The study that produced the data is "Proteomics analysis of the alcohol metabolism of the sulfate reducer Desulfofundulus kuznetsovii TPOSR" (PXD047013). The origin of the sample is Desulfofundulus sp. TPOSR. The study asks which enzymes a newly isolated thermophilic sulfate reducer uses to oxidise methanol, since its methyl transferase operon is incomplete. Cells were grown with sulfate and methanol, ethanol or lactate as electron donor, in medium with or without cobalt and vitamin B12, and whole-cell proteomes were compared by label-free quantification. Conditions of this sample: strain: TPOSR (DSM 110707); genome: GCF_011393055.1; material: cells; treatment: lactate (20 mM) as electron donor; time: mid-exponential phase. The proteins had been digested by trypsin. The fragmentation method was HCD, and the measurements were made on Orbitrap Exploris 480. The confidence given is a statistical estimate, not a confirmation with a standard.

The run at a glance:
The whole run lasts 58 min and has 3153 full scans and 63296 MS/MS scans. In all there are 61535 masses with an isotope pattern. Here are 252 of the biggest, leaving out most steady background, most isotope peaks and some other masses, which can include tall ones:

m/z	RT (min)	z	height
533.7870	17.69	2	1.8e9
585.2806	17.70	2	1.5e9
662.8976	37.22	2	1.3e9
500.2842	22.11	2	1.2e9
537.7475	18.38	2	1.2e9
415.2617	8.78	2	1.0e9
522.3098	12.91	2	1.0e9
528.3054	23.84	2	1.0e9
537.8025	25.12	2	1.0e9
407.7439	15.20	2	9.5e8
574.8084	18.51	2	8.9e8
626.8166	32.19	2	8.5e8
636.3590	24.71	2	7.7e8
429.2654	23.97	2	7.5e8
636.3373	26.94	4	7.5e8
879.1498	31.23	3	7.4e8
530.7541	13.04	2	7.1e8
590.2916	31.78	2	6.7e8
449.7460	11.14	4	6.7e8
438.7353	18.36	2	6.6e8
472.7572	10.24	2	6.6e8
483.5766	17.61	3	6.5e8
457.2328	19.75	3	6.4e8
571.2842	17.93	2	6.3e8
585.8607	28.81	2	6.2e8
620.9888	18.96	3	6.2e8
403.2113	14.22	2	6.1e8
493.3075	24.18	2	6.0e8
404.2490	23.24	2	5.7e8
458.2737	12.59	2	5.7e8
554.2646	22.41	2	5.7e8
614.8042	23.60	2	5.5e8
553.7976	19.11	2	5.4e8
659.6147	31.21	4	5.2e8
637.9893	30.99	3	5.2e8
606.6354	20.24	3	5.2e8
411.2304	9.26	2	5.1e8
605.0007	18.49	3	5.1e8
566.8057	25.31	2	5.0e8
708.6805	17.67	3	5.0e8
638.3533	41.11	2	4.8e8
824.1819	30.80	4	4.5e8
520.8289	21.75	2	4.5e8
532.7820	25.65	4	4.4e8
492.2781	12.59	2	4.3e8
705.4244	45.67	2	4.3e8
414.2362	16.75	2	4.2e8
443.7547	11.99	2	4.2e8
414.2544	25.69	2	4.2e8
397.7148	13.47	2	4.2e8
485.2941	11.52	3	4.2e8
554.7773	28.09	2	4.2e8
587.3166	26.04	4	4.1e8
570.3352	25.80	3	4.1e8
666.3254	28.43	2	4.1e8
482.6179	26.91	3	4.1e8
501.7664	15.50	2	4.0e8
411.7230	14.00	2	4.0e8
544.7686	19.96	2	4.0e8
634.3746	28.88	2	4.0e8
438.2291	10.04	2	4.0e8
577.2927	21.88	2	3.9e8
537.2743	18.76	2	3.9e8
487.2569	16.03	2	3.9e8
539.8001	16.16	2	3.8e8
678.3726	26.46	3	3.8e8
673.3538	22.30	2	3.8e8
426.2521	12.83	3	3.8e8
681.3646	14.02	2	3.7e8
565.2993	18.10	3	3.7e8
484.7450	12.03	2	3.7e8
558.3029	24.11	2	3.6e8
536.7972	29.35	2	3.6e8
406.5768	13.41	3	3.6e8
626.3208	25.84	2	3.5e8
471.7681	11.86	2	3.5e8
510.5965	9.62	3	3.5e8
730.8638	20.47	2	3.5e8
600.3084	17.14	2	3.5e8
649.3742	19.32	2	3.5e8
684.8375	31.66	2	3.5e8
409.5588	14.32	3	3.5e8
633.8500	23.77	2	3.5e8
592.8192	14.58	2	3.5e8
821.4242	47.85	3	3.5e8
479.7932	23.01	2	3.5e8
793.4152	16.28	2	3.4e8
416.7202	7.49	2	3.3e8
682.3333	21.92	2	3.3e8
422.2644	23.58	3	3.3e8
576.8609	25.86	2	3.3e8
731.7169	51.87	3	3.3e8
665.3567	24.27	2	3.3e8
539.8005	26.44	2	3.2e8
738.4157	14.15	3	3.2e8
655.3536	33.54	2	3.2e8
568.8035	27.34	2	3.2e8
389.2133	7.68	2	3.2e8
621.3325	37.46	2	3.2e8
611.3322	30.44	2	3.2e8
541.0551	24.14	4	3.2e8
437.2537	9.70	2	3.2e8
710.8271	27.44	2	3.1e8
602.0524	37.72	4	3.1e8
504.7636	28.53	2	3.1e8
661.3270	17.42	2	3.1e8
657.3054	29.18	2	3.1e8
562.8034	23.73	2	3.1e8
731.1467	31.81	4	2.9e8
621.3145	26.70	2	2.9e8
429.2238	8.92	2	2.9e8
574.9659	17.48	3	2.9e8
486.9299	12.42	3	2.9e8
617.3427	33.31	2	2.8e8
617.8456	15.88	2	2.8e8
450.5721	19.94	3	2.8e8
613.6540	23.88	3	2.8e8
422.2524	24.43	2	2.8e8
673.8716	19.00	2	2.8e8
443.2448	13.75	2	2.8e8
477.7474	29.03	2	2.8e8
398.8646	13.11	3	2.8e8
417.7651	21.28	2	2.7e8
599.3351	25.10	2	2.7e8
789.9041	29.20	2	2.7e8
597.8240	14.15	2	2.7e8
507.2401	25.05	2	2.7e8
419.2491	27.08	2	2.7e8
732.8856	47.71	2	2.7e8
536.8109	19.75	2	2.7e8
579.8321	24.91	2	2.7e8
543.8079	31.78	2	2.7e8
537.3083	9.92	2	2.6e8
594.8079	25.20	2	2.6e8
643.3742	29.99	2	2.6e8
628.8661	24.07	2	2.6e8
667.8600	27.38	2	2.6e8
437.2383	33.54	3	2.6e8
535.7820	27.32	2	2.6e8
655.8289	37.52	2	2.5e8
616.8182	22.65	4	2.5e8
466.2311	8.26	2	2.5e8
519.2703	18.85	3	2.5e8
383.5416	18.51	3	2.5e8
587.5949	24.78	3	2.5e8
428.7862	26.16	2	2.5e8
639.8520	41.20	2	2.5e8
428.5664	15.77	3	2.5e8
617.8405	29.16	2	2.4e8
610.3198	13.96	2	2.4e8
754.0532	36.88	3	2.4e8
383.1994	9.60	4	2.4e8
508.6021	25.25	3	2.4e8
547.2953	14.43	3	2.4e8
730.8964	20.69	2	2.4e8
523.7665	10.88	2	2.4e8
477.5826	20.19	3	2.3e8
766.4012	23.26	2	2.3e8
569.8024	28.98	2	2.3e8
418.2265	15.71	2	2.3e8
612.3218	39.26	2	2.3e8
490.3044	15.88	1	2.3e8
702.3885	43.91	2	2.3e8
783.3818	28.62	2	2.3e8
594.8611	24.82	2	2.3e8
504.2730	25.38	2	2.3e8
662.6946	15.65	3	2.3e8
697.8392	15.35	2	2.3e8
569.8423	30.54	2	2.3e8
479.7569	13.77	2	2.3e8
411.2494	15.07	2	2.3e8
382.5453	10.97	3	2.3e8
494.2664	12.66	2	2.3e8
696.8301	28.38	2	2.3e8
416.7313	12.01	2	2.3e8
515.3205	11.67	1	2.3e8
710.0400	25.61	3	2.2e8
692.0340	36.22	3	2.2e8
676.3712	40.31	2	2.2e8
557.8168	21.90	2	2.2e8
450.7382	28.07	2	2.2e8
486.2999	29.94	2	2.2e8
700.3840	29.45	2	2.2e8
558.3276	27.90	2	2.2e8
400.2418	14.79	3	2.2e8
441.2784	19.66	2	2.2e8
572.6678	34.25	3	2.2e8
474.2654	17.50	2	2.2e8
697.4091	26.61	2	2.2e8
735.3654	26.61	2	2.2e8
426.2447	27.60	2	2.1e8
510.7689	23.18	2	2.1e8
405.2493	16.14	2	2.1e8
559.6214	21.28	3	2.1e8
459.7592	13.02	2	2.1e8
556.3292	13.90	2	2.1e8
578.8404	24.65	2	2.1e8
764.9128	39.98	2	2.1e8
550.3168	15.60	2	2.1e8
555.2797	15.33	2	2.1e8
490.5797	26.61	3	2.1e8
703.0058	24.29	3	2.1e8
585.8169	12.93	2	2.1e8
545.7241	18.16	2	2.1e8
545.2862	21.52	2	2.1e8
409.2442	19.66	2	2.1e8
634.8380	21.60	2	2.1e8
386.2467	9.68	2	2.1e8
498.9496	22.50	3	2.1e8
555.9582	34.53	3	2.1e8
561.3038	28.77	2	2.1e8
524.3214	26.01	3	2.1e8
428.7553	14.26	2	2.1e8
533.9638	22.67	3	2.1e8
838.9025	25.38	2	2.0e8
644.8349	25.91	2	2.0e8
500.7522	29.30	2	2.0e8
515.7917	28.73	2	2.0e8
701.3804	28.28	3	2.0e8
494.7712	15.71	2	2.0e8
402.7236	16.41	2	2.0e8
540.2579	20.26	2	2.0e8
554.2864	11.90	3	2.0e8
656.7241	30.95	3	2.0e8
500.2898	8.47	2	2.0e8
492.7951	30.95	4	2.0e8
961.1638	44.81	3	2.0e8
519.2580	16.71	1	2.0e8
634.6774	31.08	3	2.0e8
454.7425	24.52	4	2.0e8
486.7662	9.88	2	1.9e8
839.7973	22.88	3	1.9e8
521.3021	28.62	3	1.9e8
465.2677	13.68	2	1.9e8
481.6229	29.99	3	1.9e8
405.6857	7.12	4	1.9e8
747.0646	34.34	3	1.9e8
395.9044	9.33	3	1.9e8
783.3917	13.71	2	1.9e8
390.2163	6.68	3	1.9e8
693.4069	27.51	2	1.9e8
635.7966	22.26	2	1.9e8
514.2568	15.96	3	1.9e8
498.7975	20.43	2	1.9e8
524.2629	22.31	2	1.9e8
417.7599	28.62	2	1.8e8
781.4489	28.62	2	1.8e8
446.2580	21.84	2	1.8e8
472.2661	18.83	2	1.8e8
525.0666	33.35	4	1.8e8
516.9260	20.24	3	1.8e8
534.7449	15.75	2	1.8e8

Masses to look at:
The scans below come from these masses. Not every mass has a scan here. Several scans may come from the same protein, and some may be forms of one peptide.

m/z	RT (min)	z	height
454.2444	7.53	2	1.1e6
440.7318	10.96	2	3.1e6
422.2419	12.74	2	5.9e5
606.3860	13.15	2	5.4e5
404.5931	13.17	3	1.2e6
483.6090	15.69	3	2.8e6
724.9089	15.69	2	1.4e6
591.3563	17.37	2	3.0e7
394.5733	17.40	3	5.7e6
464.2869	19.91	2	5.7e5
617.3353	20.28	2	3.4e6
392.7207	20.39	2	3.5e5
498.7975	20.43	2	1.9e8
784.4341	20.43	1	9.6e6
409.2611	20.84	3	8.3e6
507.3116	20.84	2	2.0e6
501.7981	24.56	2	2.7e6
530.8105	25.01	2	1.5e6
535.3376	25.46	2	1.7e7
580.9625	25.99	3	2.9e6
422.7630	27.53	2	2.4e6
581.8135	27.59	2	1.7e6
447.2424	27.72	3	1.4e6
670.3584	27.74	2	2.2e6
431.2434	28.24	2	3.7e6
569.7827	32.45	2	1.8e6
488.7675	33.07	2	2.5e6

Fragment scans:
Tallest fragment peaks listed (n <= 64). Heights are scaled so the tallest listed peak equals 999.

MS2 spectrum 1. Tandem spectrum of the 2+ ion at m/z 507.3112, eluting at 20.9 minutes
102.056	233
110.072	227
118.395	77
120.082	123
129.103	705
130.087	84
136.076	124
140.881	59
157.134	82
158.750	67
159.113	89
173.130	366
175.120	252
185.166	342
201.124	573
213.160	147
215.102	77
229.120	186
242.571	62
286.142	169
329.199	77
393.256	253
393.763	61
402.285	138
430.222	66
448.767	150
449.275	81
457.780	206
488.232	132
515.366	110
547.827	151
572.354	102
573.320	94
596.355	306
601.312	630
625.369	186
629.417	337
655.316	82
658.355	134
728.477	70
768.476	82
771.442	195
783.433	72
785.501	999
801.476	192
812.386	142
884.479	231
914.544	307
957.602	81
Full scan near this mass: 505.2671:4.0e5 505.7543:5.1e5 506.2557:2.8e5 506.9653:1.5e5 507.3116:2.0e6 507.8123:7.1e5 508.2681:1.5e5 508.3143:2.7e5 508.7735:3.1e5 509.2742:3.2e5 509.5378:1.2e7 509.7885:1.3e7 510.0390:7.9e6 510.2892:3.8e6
Top hit: VEGVNIVKR
Estimated probability: 99%
From: Large ribosomal subunit protein uL24 (rplX, A0A1M6G8N8, Desulfofundulus thermosubterraneus)
Fragment annotation: 102.056 imm E | 175.120 y1 | 201.124 a2 | 229.120 b2 | 286.142 b3 | 393.256 y7 2+ | 402.285 y3 | 448.767 y8-H2O 2+ | 457.780 y8 2+ | 515.366 y4 | 629.417 y5 | 728.477 y6 | 768.476 y7-NH3 | 785.501 y7 | 914.544 y8

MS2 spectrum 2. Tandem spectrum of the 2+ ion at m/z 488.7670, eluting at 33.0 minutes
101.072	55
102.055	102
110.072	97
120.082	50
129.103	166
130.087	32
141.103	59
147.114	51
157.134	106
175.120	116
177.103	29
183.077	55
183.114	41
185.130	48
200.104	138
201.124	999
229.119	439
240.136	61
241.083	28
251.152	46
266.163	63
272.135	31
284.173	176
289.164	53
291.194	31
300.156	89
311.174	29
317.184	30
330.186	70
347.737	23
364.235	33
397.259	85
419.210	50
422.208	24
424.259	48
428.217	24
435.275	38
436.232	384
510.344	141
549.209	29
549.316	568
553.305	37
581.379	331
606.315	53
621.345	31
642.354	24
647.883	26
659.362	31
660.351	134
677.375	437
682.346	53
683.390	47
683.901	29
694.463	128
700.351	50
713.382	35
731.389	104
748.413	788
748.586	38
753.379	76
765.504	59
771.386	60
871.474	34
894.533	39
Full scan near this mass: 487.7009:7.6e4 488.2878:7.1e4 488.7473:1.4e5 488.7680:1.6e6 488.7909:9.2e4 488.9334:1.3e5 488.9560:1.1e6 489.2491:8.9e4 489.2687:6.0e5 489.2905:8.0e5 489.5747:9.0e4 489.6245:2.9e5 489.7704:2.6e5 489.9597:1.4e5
Top hit: DLAQIFNR
Estimated probability: 99%
From: Putative protease (SAMN02745219_01370, A0A1M6F5E0, Desulfofundulus thermosubterraneus)
Fragment annotation: 101.072 imm Q | 120.082 imm F | 157.134 int LA-CO | 175.120 y1 | 185.130 int LA | 200.104 int AQ | 201.124 a2 | 229.119 b2 | 272.135 y2-NH3 | 289.164 y2 | 300.156 b3 | 419.210 y3-NH3 | 428.217 b4 | 436.232 y3 | 549.316 y4 | 660.351 y5-NH3 | 677.375 y5 | 731.389 y6-NH3 | 748.413 y6
Probably co-isolated: EKAIEEALALLHK (3+), giving 147.114 y1 | 284.173 y2 | 397.259 y3 | 510.344 y4 | 581.379 y5 | 694.463 y6 | 700.351 b6 | 765.504 y7

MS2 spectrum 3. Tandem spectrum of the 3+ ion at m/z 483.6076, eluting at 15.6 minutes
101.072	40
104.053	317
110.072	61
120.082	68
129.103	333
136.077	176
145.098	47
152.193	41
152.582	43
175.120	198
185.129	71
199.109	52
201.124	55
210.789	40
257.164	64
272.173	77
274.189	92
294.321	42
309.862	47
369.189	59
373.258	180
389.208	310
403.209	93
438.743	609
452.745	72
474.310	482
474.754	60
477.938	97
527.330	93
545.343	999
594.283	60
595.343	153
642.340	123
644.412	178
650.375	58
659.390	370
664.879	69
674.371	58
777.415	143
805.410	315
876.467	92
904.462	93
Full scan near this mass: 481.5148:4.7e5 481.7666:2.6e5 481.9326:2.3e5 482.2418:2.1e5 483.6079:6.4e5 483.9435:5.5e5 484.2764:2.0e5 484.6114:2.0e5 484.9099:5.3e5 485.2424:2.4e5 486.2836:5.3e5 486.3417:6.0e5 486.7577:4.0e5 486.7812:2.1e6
Top hit: MKRPEYVATVVR
Estimated probability: 99%
From: Putative protease (SAMN02745219_01370, A0A1M6F5E0, Desulfofundulus thermosubterraneus)
Fragment annotation: 104.053 imm M | 136.077 imm Y | 175.120 y1 | 201.124 int TV | 257.164 y2-NH3 | 274.189 y2 | 373.258 y3 | 403.209 b6 2+ | 452.745 b7 2+ | 474.310 y4 | 477.938 p-NH3 3+ | 527.330 y5-H2O | 545.343 y5 | 595.343 y10 2+ | 642.340 b5 | 644.412 y6 | 650.375 y11-H2O 2+ | 659.390 y11 2+ | 777.415 a6 | 805.410 b6 | 904.462 b7

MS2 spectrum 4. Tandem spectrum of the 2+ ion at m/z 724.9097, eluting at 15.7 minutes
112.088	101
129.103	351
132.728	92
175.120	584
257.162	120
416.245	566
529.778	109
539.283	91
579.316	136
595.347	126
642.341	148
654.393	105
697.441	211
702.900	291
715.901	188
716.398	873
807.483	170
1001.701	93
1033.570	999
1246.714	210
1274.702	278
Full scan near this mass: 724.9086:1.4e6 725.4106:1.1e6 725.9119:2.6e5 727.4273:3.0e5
Same neutral mass as scan 3, at another charge and at about the same time. Recurring here: that scan's b5, y1 and y10 2+.
Top hit: MKRPEYVATVVR
Estimated probability: 90%
From: Putative protease (SAMN02745219_01370, A0A1M6F5E0, Desulfofundulus thermosubterraneus)
Fragment annotation: 112.088 imm R-NH3 | 175.120 y1 | 257.162 y2-NH3 | 416.245 b3 | 529.778 b9-H2O 2+ | 579.316 b10-H2O 2+ | 595.347 y10 2+ | 642.341 b5 | 715.901 p-H2O 2+ | 716.398 p-NH3 2+ | 807.483 y7 | 1033.570 y9 | 1246.714 a11 | 1274.702 b11

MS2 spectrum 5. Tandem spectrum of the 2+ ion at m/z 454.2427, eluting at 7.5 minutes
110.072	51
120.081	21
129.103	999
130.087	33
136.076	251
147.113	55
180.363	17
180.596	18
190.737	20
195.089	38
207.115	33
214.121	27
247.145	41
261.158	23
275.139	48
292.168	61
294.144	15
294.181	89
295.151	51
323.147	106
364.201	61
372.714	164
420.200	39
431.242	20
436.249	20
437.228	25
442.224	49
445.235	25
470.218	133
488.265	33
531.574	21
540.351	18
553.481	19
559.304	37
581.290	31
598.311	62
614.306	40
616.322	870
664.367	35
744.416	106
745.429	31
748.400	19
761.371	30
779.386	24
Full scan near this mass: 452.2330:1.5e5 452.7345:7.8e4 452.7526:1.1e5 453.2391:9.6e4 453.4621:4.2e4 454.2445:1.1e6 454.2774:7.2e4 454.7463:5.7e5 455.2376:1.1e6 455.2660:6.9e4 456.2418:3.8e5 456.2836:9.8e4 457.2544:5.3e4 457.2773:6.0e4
Top hit: YKGAGHFK
Estimated probability: 90%
From: ATP synthase subunit a (atpB, A0A1M6HNL8, Desulfofundulus thermosubterraneus)
Fragment annotation: 110.072 imm H | 120.081 imm F | 129.103 y1-H2O | 130.087 y1-NH3 | 136.076 imm Y | 147.113 y1 | 195.089 int GH | 275.139 b2-NH3 | 292.168 b2 | 294.181 y2 | 323.147 int GAGH | 364.201 y7-NH3 2+ | 372.714 y7 2+ | 431.242 y3 | 445.235 p-H2O 2+ | 488.265 y4 | 559.304 y5 | 614.306 b6 | 616.322 y6 | 744.416 y7 | 761.371 b7

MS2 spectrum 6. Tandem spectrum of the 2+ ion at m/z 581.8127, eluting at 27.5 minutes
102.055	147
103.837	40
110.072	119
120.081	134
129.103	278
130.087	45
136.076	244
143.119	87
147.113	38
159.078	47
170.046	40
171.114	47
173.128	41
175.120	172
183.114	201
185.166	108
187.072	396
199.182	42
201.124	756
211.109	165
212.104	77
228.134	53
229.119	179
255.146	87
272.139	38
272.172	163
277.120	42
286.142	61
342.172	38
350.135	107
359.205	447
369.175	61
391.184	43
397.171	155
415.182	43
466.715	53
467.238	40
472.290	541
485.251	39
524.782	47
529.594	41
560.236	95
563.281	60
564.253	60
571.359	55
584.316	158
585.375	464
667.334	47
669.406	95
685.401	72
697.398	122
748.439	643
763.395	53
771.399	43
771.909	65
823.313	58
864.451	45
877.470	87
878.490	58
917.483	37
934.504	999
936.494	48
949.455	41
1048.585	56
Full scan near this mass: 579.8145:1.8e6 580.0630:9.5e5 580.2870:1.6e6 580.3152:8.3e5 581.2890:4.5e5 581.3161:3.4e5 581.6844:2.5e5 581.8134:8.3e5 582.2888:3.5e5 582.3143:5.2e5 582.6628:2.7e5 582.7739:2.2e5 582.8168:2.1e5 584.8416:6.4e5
Top hit: EVGEYLLSPR
Estimated probability: 99%
From: Putative protease (SAMN02745219_01370, A0A1M6F5E0, Desulfofundulus thermosubterraneus)
Fragment annotation: 102.055 a1 | 136.076 imm Y | 159.078 int GE-CO | 175.120 y1 | 187.072 int GE | 201.124 a2 | 211.109 b2-H2O | 229.119 b2 | 255.146 y2-NH3 | 272.172 y2 | 286.142 b3 | 350.135 int GEY | 359.205 y3 | 397.171 b4-H2O | 415.182 b4 | 472.290 y4 | 560.236 b5-H2O | 585.375 y5 | 748.439 y6 | 917.483 y8-NH3 | 934.504 y8

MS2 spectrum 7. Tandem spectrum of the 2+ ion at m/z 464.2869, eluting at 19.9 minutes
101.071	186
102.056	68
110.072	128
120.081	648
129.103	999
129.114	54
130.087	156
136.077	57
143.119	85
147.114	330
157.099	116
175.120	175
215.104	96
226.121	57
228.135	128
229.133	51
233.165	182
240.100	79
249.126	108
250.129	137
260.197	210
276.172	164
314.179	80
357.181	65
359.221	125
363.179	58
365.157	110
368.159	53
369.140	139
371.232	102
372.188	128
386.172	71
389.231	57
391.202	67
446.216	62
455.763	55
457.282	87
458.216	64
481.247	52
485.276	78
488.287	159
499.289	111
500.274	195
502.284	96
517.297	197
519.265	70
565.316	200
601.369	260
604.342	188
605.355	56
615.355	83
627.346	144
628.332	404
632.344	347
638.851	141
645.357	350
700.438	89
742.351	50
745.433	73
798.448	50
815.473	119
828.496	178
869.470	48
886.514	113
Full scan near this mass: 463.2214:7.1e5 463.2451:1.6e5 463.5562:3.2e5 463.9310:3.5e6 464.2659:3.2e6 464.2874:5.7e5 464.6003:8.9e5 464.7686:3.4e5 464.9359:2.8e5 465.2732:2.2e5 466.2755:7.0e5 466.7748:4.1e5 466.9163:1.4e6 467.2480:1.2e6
Top hit: VGAVIVVDR
Estimated probability: 99%
From: dCMP deaminase (SAMN02745219_02055, A0A1M6HN51, Desulfofundulus thermosubterraneus)
Fragment annotation: 129.103 a2 | 129.114 imm R | 157.099 b2 | 175.120 y1 | 228.135 b3 | 372.188 y3-NH3 | 488.287 y4 | 601.369 y5 | 700.438 y6 | 828.496 y8

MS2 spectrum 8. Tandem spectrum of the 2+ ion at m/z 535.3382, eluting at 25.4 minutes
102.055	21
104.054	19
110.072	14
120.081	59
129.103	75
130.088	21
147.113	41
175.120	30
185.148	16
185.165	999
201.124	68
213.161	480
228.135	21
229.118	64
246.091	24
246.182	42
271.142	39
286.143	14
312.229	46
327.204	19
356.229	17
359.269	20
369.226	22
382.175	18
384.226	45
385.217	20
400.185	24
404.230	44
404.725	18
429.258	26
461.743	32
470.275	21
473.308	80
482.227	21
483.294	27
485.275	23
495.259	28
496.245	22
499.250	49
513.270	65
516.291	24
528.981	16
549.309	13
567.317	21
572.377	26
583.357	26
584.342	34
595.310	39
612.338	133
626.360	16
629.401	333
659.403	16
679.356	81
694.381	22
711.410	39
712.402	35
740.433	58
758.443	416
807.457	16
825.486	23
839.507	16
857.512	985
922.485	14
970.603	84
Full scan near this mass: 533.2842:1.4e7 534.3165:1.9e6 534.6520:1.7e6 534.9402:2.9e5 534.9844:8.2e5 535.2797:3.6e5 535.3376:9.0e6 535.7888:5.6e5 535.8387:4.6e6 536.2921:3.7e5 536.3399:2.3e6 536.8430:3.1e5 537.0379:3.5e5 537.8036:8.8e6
Top hit: VIVEGVNIVK
Estimated probability: 99%
From: Large ribosomal subunit protein uL24 (rplX, A0A1M6G8N8, Desulfofundulus thermosubterraneus)
Fragment annotation: 102.055 imm E | 129.103 y1-H2O | 130.088 y1-NH3 | 147.113 y1 | 185.165 a2 | 201.124 int VE-CO | 213.161 b2 | 228.135 int NI | 229.118 int VE | 246.182 y2 | 271.142 int GVN | 286.143 int VEG | 312.229 b3 | 327.204 int VNI | 359.269 y3 | 384.226 int GVNI | 400.185 int EGVN | 429.258 y8 2+ | 473.308 y4 | 572.377 y5 | 629.401 y6 | 694.381 b7-NH3 | 711.410 b7 | 740.433 y7-H2O | 758.443 y7 | 807.457 b8-NH3 | 839.507 y8-H2O | 857.512 y8 | 970.603 y9
Probably co-isolated: MNLEITPPR (2+), giving 175.120 y1 | 246.091 b2 | 369.226 y3 | 470.275 y4 | 583.357 y5 | 712.402 y6 | 825.486 y7

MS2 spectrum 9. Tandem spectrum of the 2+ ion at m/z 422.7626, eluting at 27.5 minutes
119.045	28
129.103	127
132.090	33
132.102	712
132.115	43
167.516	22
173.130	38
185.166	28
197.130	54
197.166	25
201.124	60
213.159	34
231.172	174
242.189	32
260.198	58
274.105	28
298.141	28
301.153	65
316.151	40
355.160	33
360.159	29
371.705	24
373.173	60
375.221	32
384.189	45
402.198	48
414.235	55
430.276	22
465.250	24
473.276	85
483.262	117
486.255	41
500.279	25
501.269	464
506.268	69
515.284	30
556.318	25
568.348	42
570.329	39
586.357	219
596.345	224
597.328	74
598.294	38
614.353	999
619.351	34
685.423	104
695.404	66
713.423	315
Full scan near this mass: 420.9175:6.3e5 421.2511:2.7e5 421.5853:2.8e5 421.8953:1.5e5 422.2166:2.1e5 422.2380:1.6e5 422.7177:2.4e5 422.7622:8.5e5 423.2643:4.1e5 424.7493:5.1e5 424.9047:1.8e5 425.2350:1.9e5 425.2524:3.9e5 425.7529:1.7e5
Top hit: KGDTVLVL
Estimated probability: 95%
From: Large ribosomal subunit protein uL24 (rplX, A0A1M6G8N8, Desulfofundulus thermosubterraneus)
Fragment annotation: 132.102 y1 | 173.130 int TV-CO | 201.124 int TV | 213.159 y2-H2O | 231.172 y2 | 274.105 int GDT | 298.141 int DTV-H2O | 301.153 b3 | 316.151 int DTV | 373.173 int GDTV | 384.189 b4-H2O | 402.198 b4 | 473.276 a5 | 483.262 b5-H2O | 501.269 b5 | 586.357 a6 | 596.345 b6-H2O | 597.328 b6-NH3 | 614.353 b6 | 685.423 a7 | 713.423 b7

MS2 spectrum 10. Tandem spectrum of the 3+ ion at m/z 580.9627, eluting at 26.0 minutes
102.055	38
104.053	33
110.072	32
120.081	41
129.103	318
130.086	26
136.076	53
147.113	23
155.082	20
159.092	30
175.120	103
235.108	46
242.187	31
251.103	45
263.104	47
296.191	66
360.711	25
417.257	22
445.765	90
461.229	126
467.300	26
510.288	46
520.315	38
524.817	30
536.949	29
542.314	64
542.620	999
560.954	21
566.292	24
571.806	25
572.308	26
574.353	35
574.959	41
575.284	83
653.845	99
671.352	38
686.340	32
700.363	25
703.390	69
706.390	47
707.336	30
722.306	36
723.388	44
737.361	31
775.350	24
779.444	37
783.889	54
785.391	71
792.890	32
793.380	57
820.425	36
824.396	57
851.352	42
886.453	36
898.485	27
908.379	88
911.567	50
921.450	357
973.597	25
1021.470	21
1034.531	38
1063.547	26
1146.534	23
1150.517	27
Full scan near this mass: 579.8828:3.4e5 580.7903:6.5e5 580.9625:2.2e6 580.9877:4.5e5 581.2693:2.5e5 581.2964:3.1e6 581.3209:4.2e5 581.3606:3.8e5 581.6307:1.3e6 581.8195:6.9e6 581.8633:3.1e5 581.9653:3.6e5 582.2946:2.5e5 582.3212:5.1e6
Top hit: DYRGTEEGIEFLRR
Estimated probability: 99%
From: dCMP deaminase (SAMN02745219_02055, A0A1M6HN51, Desulfofundulus thermosubterraneus)
Fragment annotation: 102.055 imm E | 120.081 imm F | 136.076 imm Y | 175.120 y1 | 251.103 a2 | 296.191 y4 2+ | 360.711 y5 2+ | 417.257 y6 2+ | 445.765 y7 2+ | 510.288 y8 2+ | 542.620 y13 3+ | 566.292 y9-NH3 2+ | 574.353 y4-NH3 | 574.959 p-H2O 3+ | 575.284 p-NH3 3+ | 653.845 y11 2+ | 703.390 y5-NH3 | 722.306 b6 | 723.388 y12-NH3 2+ | 783.889 b13 2+ | 851.352 b7 | 908.379 b8 | 1021.470 b9 | 1150.517 b10

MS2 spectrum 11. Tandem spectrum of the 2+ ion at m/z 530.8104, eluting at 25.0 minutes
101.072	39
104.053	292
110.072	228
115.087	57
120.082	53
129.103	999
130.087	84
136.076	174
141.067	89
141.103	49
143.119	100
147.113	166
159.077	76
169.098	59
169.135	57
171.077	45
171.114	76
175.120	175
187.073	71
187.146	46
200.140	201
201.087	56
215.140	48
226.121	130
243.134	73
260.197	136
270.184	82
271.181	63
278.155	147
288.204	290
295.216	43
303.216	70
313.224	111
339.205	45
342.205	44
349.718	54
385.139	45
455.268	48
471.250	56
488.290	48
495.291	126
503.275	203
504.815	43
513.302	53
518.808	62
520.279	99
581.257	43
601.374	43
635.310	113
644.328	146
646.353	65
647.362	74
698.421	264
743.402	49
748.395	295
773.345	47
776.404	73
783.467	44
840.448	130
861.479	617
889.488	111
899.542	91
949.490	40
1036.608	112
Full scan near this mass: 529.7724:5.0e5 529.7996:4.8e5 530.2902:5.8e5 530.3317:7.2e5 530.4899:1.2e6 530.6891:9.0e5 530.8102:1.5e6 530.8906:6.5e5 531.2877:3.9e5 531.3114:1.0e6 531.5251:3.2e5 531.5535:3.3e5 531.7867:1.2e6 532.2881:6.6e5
Top hit: AKLLDLEMK
Estimated probability: 99%
From: Peptide chain release factor 2 (prfB, A0A1M6BZA1, Desulfofundulus thermosubterraneus)
Fragment annotation: 104.053 imm M | 129.103 y1-H2O | 130.087 y1-NH3 | 147.113 y1 | 200.140 b2 | 278.155 y2 | 295.216 b3-H2O | 313.224 b3 | 342.205 int LLD | 471.250 int LDLE | 495.291 y8 2+ | 520.279 y4 | 635.310 y5 | 748.395 y6 | 783.467 b7 | 861.479 y7

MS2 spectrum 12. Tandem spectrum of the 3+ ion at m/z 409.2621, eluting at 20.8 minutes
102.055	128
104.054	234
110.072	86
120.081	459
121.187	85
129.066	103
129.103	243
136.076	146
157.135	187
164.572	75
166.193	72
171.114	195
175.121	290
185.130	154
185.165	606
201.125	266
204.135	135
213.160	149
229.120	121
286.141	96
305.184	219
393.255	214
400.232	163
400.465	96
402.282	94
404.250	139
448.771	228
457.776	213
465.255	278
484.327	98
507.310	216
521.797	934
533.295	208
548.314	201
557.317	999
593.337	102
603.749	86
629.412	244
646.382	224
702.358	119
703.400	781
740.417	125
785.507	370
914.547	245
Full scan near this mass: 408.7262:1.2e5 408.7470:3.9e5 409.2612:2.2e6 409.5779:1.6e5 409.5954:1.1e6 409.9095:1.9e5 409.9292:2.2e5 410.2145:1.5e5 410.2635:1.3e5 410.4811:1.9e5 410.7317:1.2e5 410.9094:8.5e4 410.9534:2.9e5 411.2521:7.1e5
Compared with scan 8, this peptide measures about 156.10 Da heavier. Shared peaks include scan 8's b2. Moved by the same mass, divided by the ion's charge: scan 8's y2 to 402.282 (y3 here), y4 to 629.412 (y5 here), y6 to 785.507 (y7 here), y7 to 914.547 (y8 here), y8 2+ to 507.310 (y9 2+ here).
Top hit: VIVEGVNIVKR
Estimated probability: 99%
From: Large ribosomal subunit protein uL24 (rplX, A0A1M6G8N8, Desulfofundulus thermosubterraneus)
Fragment annotation: 102.055 imm E | 175.121 y1 | 185.165 a2 | 213.160 b2 | 286.141 int VEG | 393.255 y7 2+ | 402.282 y3 | 448.771 y8-H2O 2+ | 457.776 y8 2+ | 507.310 y9 2+ | 629.412 y5 | 785.507 y7 | 914.547 y8

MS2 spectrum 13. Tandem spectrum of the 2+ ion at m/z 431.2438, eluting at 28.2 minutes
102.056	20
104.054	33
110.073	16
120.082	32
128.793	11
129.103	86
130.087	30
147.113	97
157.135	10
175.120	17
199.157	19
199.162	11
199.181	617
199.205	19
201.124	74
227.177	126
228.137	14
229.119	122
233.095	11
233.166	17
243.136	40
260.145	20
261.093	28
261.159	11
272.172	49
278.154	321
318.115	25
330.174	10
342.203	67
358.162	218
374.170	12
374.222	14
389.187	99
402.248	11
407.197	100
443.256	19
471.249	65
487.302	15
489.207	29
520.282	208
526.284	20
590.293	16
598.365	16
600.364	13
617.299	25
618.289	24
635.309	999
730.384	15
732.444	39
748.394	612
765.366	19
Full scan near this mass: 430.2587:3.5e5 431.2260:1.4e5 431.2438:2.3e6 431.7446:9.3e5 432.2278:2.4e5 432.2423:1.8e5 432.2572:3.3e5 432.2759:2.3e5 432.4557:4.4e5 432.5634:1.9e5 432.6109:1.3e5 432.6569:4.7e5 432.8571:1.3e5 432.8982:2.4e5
Compared with scan 11, the neutral mass is about 199.13 Da lighter. Shared peaks include that scan's y1, y2, y4, y5 and y6.
Top hit: LLDLEMK
Estimated probability: 95%
From: Peptide chain release factor 2 (prfB, A0A1M6BZA1, Desulfofundulus thermosubterraneus)
Fragment annotation: 102.056 imm E | 104.054 imm M | 129.103 y1-H2O | 130.087 y1-NH3 | 147.113 y1 | 199.181 a2 | 201.124 int LD-CO | 227.177 b2 | 229.119 int LD | 233.095 int EM-CO | 243.136 int LE | 260.145 y2-H2O | 261.093 int EM | 278.154 y2 | 342.203 b3 | 358.162 int DLE | 389.187 y3-H2O | 407.197 y3 | 471.249 int LDLE | 489.207 int DLEM | 520.282 y4 | 617.299 y5-H2O | 618.289 y5-NH3 | 635.309 y5 | 730.384 y6-H2O | 748.394 y6

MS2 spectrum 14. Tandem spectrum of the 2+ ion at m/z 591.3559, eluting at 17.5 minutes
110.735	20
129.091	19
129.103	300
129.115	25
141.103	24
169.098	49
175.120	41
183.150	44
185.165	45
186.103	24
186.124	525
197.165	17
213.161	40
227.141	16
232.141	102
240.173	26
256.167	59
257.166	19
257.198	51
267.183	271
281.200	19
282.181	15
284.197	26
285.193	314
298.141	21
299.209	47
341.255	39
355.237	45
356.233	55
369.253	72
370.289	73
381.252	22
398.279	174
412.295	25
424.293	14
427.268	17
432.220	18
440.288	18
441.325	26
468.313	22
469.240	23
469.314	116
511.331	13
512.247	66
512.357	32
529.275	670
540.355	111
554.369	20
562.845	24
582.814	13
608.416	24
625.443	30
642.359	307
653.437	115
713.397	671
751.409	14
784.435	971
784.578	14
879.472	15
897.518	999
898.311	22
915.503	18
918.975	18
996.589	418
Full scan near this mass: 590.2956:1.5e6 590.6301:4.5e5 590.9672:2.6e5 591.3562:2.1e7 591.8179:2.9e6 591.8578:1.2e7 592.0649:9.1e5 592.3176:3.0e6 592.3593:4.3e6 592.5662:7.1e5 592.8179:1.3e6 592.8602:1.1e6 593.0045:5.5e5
Top hit: GKVLAALPAEGR
Estimated probability: 99%
From: Large ribosomal subunit protein uL24 (rplX, A0A1M6G8N8, Desulfofundulus thermosubterraneus)
Fragment annotation: 129.115 imm R | 169.098 b2-NH3 | 175.120 y1 | 185.165 int VL-CO | 186.124 b2 | 213.161 int VL | 232.141 y2 | 256.167 int LAA | 257.198 a3 | 267.183 b3-H2O | 282.181 int ALP | 284.197 int VLA | 285.193 b3 | 298.141 int PAE | 341.255 int KVL | 355.237 int VLAA | 369.253 int LAAL | 381.252 b4-NH3 | 398.279 b4 | 412.295 int KVLA | 432.220 y4 | 469.314 b5 | 512.247 y5-NH3 | 512.357 a6 | 529.275 y5 | 540.355 b6 | 562.845 y11 2+ | 625.443 a7 | 642.359 y6 | 653.437 b7 | 713.397 y7 | 784.435 y8 | 897.518 y9 | 996.589 y10

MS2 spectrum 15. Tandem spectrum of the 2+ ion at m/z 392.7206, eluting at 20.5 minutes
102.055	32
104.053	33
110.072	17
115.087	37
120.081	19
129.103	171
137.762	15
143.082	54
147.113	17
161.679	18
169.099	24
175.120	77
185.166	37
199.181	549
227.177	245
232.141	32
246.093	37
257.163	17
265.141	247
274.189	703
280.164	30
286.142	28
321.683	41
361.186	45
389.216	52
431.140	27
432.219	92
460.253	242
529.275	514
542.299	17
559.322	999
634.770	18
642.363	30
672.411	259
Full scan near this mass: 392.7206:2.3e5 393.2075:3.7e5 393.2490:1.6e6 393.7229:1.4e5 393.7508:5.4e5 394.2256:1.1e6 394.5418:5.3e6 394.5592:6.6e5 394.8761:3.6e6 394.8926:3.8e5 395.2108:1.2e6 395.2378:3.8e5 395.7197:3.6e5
Against scan 14, the neutral mass is about 397.27 Da lighter. Recurring here: scan 14's y1, y2, y4, y5 and y6. Moved by the same mass: that scan's b6 to 143.082 (b2 here).
Top hit: AALPAEGR
Estimated probability: 99%
From: Large ribosomal subunit protein uL24 (rplX, A0A1M6G8N8, Desulfofundulus thermosubterraneus)
Fragment annotation: 102.055 imm E | 115.087 a2 | 143.082 b2 | 175.120 y1 | 232.141 y2 | 265.141 y5 2+ | 321.683 y6 2+ | 361.186 y3 | 432.219 y4 | 529.275 y5 | 642.363 y6

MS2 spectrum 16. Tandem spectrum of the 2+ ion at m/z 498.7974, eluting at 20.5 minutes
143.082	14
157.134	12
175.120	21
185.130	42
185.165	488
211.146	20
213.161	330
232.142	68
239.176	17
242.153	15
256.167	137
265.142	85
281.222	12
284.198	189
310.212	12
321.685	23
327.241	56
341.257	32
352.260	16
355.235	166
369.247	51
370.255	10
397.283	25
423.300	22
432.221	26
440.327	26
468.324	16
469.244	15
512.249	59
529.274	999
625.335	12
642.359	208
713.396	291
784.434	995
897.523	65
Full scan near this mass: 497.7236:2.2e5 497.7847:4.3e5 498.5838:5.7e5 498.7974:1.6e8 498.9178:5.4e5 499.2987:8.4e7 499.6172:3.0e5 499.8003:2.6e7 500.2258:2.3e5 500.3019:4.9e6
Relative to scan 14, this peptide measures about 185.12 Da lighter. Shared peaks include scan 14's y1, y2, y4, y5, y6, y7, y8 and y9. Shifted by that mass: that scan's b4 to 213.161 (b2 here), b5 to 284.198 (b3 here), b6 to 355.235 (b4 here), b7 to 468.324 (b5 here).
Top hit: VLAALPAEGR
Estimated probability: 99%
From: Large ribosomal subunit protein uL24 (rplX, A0A1M6G8N8, Desulfofundulus thermosubterraneus)
Fragment annotation: 143.082 int AA | 157.134 int LA-CO | 175.120 y1 | 185.130 int LA | 185.165 a2 | 211.146 int LP | 213.161 b2 | 232.142 y2 | 256.167 int LAA | 265.142 y5 2+ | 284.198 b3 | 321.685 y6 2+ | 327.241 a4 | 355.235 b4 | 432.221 y4 | 440.327 a5 | 468.324 b5 | 512.249 y5-NH3 | 529.274 y5 | 625.335 y6-NH3 | 642.359 y6 | 713.396 y7 | 784.434 y8 | 897.523 y9

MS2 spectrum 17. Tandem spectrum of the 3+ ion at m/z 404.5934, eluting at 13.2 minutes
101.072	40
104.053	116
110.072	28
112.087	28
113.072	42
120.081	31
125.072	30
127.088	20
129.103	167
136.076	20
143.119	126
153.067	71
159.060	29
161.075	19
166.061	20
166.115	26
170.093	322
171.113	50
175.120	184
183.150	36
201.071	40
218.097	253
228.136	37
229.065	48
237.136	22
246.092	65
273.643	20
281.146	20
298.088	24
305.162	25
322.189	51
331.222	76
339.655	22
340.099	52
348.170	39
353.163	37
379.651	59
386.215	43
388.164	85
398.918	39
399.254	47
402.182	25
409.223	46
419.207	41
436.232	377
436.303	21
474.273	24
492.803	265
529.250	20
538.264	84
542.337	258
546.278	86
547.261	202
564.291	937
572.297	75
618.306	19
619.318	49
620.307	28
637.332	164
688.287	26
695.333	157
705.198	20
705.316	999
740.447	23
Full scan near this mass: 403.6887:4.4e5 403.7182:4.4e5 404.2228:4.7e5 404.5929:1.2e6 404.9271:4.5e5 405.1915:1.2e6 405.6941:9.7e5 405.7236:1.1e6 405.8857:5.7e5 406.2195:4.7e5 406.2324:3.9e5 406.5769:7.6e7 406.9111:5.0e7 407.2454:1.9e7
Top hit: KVGAVIVVDRR
Estimated probability: 90%
From: dCMP deaminase (SAMN02745219_02055, A0A1M6HN51, Desulfofundulus thermosubterraneus)
Fragment annotation: 112.087 imm R-NH3 | 166.115 y2 2+ | 175.120 y1 | 331.222 y2 | 398.918 p-NH3 3+ | 399.254 p-NH3 3+ isotope | 492.803 y9 2+ | 542.337 y10 2+ | 740.447 y6-NH3

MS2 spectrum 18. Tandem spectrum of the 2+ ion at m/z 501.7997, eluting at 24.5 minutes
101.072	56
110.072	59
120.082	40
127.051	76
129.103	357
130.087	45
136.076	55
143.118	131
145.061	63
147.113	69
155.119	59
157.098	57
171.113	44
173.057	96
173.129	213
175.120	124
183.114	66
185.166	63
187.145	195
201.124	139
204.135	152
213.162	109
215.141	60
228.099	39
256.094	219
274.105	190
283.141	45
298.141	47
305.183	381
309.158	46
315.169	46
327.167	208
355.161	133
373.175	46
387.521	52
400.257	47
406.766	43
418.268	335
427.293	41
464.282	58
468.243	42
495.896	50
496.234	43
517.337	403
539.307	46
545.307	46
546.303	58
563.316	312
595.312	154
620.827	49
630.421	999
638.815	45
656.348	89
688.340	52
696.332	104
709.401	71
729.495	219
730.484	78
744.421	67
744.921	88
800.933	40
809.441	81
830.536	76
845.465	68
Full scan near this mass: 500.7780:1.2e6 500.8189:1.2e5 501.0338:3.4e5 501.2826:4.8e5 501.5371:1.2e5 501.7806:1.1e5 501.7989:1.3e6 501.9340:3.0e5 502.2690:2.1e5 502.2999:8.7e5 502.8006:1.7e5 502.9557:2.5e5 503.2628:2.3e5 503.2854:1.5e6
Top hit: GDTVLVLTGK
Estimated probability: 90%
Close rivals: GDTVLVITGK (prob. 5%)
From: Large ribosomal subunit protein uL24 (rplX, A0A1M6G8N8, Desulfofundulus thermosubterraneus)
Fragment annotation for the first candidate: 129.103 y1-H2O | 130.087 y1-NH3 | 145.061 a2 | 147.113 y1 | 173.057 b2 | 173.129 int TV-CO | 183.114 int TV-H2O | 185.166 int VL-CO | 187.145 int LT-CO | 201.124 int TV | 204.135 y2 | 213.162 int VL | 215.141 int LT | 256.094 b3-H2O | 274.105 b3 | 305.183 y3 | 355.161 b4-H2O | 373.175 b4 | 400.257 y4-H2O | 406.766 y8-H2O 2+ | 418.268 y4 | 427.293 int LVLT | 464.282 y9-H2O 2+ | 468.243 b5-H2O | 517.337 y5 | 630.421 y6 | 729.495 y7 | 830.536 y8

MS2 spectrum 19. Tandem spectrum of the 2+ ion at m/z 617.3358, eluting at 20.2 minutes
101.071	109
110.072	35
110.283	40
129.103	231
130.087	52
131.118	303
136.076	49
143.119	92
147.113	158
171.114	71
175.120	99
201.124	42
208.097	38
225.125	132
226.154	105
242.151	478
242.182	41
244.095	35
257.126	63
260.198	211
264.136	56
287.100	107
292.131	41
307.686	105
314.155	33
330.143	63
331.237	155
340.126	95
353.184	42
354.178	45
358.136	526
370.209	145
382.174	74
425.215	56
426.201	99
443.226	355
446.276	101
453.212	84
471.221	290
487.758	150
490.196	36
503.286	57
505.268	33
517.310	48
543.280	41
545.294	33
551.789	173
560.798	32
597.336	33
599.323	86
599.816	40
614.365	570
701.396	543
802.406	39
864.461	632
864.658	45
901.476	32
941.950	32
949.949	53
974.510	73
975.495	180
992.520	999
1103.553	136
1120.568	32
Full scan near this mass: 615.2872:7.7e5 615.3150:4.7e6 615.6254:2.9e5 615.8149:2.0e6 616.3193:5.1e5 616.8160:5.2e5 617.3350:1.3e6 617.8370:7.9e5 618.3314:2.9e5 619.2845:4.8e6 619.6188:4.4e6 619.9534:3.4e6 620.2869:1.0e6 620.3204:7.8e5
Top hit: LQQYSPAGLTR
Estimated probability: 99%
From: Putative protease (SAMN02745219_01370, A0A1M6F5E0, Desulfofundulus thermosubterraneus)
Fragment annotation: 101.071 imm Q | 136.076 imm Y | 143.119 int GL-CO | 171.114 int GL | 175.120 y1 | 225.125 b2-NH3 | 242.151 b2 | 257.126 int QQ | 264.136 int QY-CO | 292.131 int QY | 307.686 y6 2+ | 353.184 b3-NH3 | 370.209 b3 | 446.276 y4 | 487.758 y9-H2O 2+ | 517.310 y5 | 551.789 y10-H2O 2+ | 560.798 y10 2+ | 597.336 y6-NH3 | 614.365 y6 | 701.396 y7 | 864.461 y8 | 974.510 y9-H2O | 975.495 y9-NH3 | 992.520 y9 | 1103.553 y10-NH3

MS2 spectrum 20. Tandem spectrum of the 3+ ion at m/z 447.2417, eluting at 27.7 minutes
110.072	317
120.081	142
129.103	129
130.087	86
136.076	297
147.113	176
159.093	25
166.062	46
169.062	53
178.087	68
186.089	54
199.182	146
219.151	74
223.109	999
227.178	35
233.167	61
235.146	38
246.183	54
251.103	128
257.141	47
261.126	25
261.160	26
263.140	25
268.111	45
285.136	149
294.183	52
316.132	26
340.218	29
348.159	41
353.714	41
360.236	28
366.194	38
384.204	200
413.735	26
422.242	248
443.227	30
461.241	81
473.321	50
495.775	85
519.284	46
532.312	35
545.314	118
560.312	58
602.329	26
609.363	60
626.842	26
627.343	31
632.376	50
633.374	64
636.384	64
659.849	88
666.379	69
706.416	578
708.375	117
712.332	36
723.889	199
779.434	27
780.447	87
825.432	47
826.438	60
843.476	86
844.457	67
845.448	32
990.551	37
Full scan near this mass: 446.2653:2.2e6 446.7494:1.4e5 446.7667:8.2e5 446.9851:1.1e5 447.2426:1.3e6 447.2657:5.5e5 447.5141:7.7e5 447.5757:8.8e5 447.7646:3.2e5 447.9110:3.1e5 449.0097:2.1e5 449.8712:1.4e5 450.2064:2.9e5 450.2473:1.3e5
Top hit: SYVFHPYSLVK
Estimated probability: 99%
From: Peptide chain release factor 2 (prfB, A0A1M6BZA1, Desulfofundulus thermosubterraneus)
Fragment annotation: 110.072 imm H | 120.081 imm F | 129.103 y1-H2O | 130.087 y1-NH3 | 136.076 imm Y | 147.113 y1 | 223.109 a2 | 235.146 int YV-CO | 246.183 y2 | 251.103 b2 | 257.141 int FH-CO | 261.126 int PY | 263.140 int YV | 285.136 int FH | 348.159 int PYS | 353.714 y6 2+ | 384.204 int VFH | 422.242 y7 2+ | 461.241 int PYSL | 495.775 y8 2+ | 545.314 y9 2+ | 560.312 int PYSLV | 609.363 y5 | 626.842 y10 2+ | 627.343 y10 2+ isotope | 706.416 y6 | 843.476 y7 | 990.551 y8

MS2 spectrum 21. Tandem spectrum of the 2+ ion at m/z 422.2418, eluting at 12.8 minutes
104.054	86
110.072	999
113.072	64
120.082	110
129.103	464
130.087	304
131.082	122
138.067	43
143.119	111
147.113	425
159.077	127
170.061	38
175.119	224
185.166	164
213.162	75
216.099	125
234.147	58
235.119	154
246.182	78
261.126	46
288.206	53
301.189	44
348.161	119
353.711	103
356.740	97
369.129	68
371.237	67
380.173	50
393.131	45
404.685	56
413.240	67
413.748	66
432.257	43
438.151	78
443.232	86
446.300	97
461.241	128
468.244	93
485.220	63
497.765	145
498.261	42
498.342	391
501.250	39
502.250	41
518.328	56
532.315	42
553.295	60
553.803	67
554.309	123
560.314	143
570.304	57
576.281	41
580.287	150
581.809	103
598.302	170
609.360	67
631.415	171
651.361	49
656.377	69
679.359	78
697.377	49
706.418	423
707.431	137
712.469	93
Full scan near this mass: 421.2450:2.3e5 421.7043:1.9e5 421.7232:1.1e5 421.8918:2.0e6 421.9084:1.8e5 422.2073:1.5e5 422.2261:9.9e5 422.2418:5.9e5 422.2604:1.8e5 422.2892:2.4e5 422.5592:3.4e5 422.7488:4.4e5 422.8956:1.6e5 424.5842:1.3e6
Compared with scan 20, this peptide measures about 496.23 Da lighter. Shared peaks include scan 20's y1, y2, y5, y6 and y6 2+.
Top hit: HPYSLVK
Estimated probability: 99%
From: Peptide chain release factor 2 (prfB, A0A1M6BZA1, Desulfofundulus thermosubterraneus)
Fragment annotation: 110.072 imm H | 129.103 y1-H2O | 130.087 y1-NH3 | 147.113 y1 | 185.166 int LV-CO | 213.162 int LV | 235.119 b2 | 246.182 y2 | 261.126 int PY | 353.711 y6 2+ | 380.173 b3-H2O | 413.240 p-H2O 2+ | 446.300 y4 | 461.241 int PYSL | 485.220 b4 | 560.314 int PYSLV | 570.304 a5 | 580.287 b5-H2O | 598.302 b5 | 609.360 y5 | 679.359 b6-H2O | 697.377 b6 | 706.418 y6

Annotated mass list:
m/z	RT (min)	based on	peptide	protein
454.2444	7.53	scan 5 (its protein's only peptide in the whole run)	YKGAGHFK	atpB (rests on one peptide)
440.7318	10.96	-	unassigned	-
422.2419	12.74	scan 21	HPYSLVK	prfB
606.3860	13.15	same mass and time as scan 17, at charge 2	KVGAVIVVDRR	dCMP deaminase (A0A1M6HN51)
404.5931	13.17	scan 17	KVGAVIVVDRR	dCMP deaminase (A0A1M6HN51)
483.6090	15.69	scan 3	MKRPEYVATVVR	Putative protease (A0A1M6F5E0)
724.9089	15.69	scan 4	MKRPEYVATVVR	Putative protease (A0A1M6F5E0)
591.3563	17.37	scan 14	GKVLAALPAEGR	rplX
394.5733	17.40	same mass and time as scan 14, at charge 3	GKVLAALPAEGR	rplX
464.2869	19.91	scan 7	VGAVIVVDR	dCMP deaminase (A0A1M6HN51)
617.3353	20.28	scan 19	LQQYSPAGLTR	Putative protease (A0A1M6F5E0)
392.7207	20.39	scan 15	AALPAEGR	rplX
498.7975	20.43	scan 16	VLAALPAEGR	rplX
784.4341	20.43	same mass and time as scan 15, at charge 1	AALPAEGR	rplX
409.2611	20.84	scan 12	VIVEGVNIVKR	rplX
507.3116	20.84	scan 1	VEGVNIVKR	rplX
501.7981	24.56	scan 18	GDTVLVLTGK	rplX
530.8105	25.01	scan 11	AKLLDLEMK	prfB
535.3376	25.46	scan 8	VIVEGVNIVK	rplX
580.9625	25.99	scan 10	DYRGTEEGIEFLRR	dCMP deaminase (A0A1M6HN51)
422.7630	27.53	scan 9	KGDTVLVL	rplX
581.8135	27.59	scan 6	EVGEYLLSPR	Putative protease (A0A1M6F5E0)
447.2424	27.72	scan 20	SYVFHPYSLVK	prfB
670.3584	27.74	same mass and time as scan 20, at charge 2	SYVFHPYSLVK	prfB
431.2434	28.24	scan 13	LLDLEMK	prfB
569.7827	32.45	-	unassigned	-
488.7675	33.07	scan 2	DLAQIFNR	Putative protease (A0A1M6F5E0)

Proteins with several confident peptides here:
- Scans 1, 8, 9, 12, 14, 15, 16 and 18: 8 peptides of Large ribosomal subunit protein uL24 (rplX, A0A1M6G8N8, Desulfofundulus thermosubterraneus). These scans cover residues 8-18 and 24-46 of its 106 residues.
- Scans 2, 3, 4, 6 and 19: 4 peptides of Putative protease (SAMN02745219_01370, A0A1M6F5E0, Desulfofundulus thermosubterraneus). These scans cover residues 218-227, 252-263, 287-294 and 833-843 of its 851 residues.
- Scans 7, 10 and 17: 3 peptides of dCMP deaminase (SAMN02745219_02055, A0A1M6HN51, Desulfofundulus thermosubterraneus). These scans cover residues 17-27 and 112-125 of its 134 residues.
- Scans 11, 13, 20 and 21: 4 peptides of Peptide chain release factor 2 (prfB, A0A1M6BZA1, Desulfofundulus thermosubterraneus). These scans cover residues 253-261 and 285-295 of its 328 residues.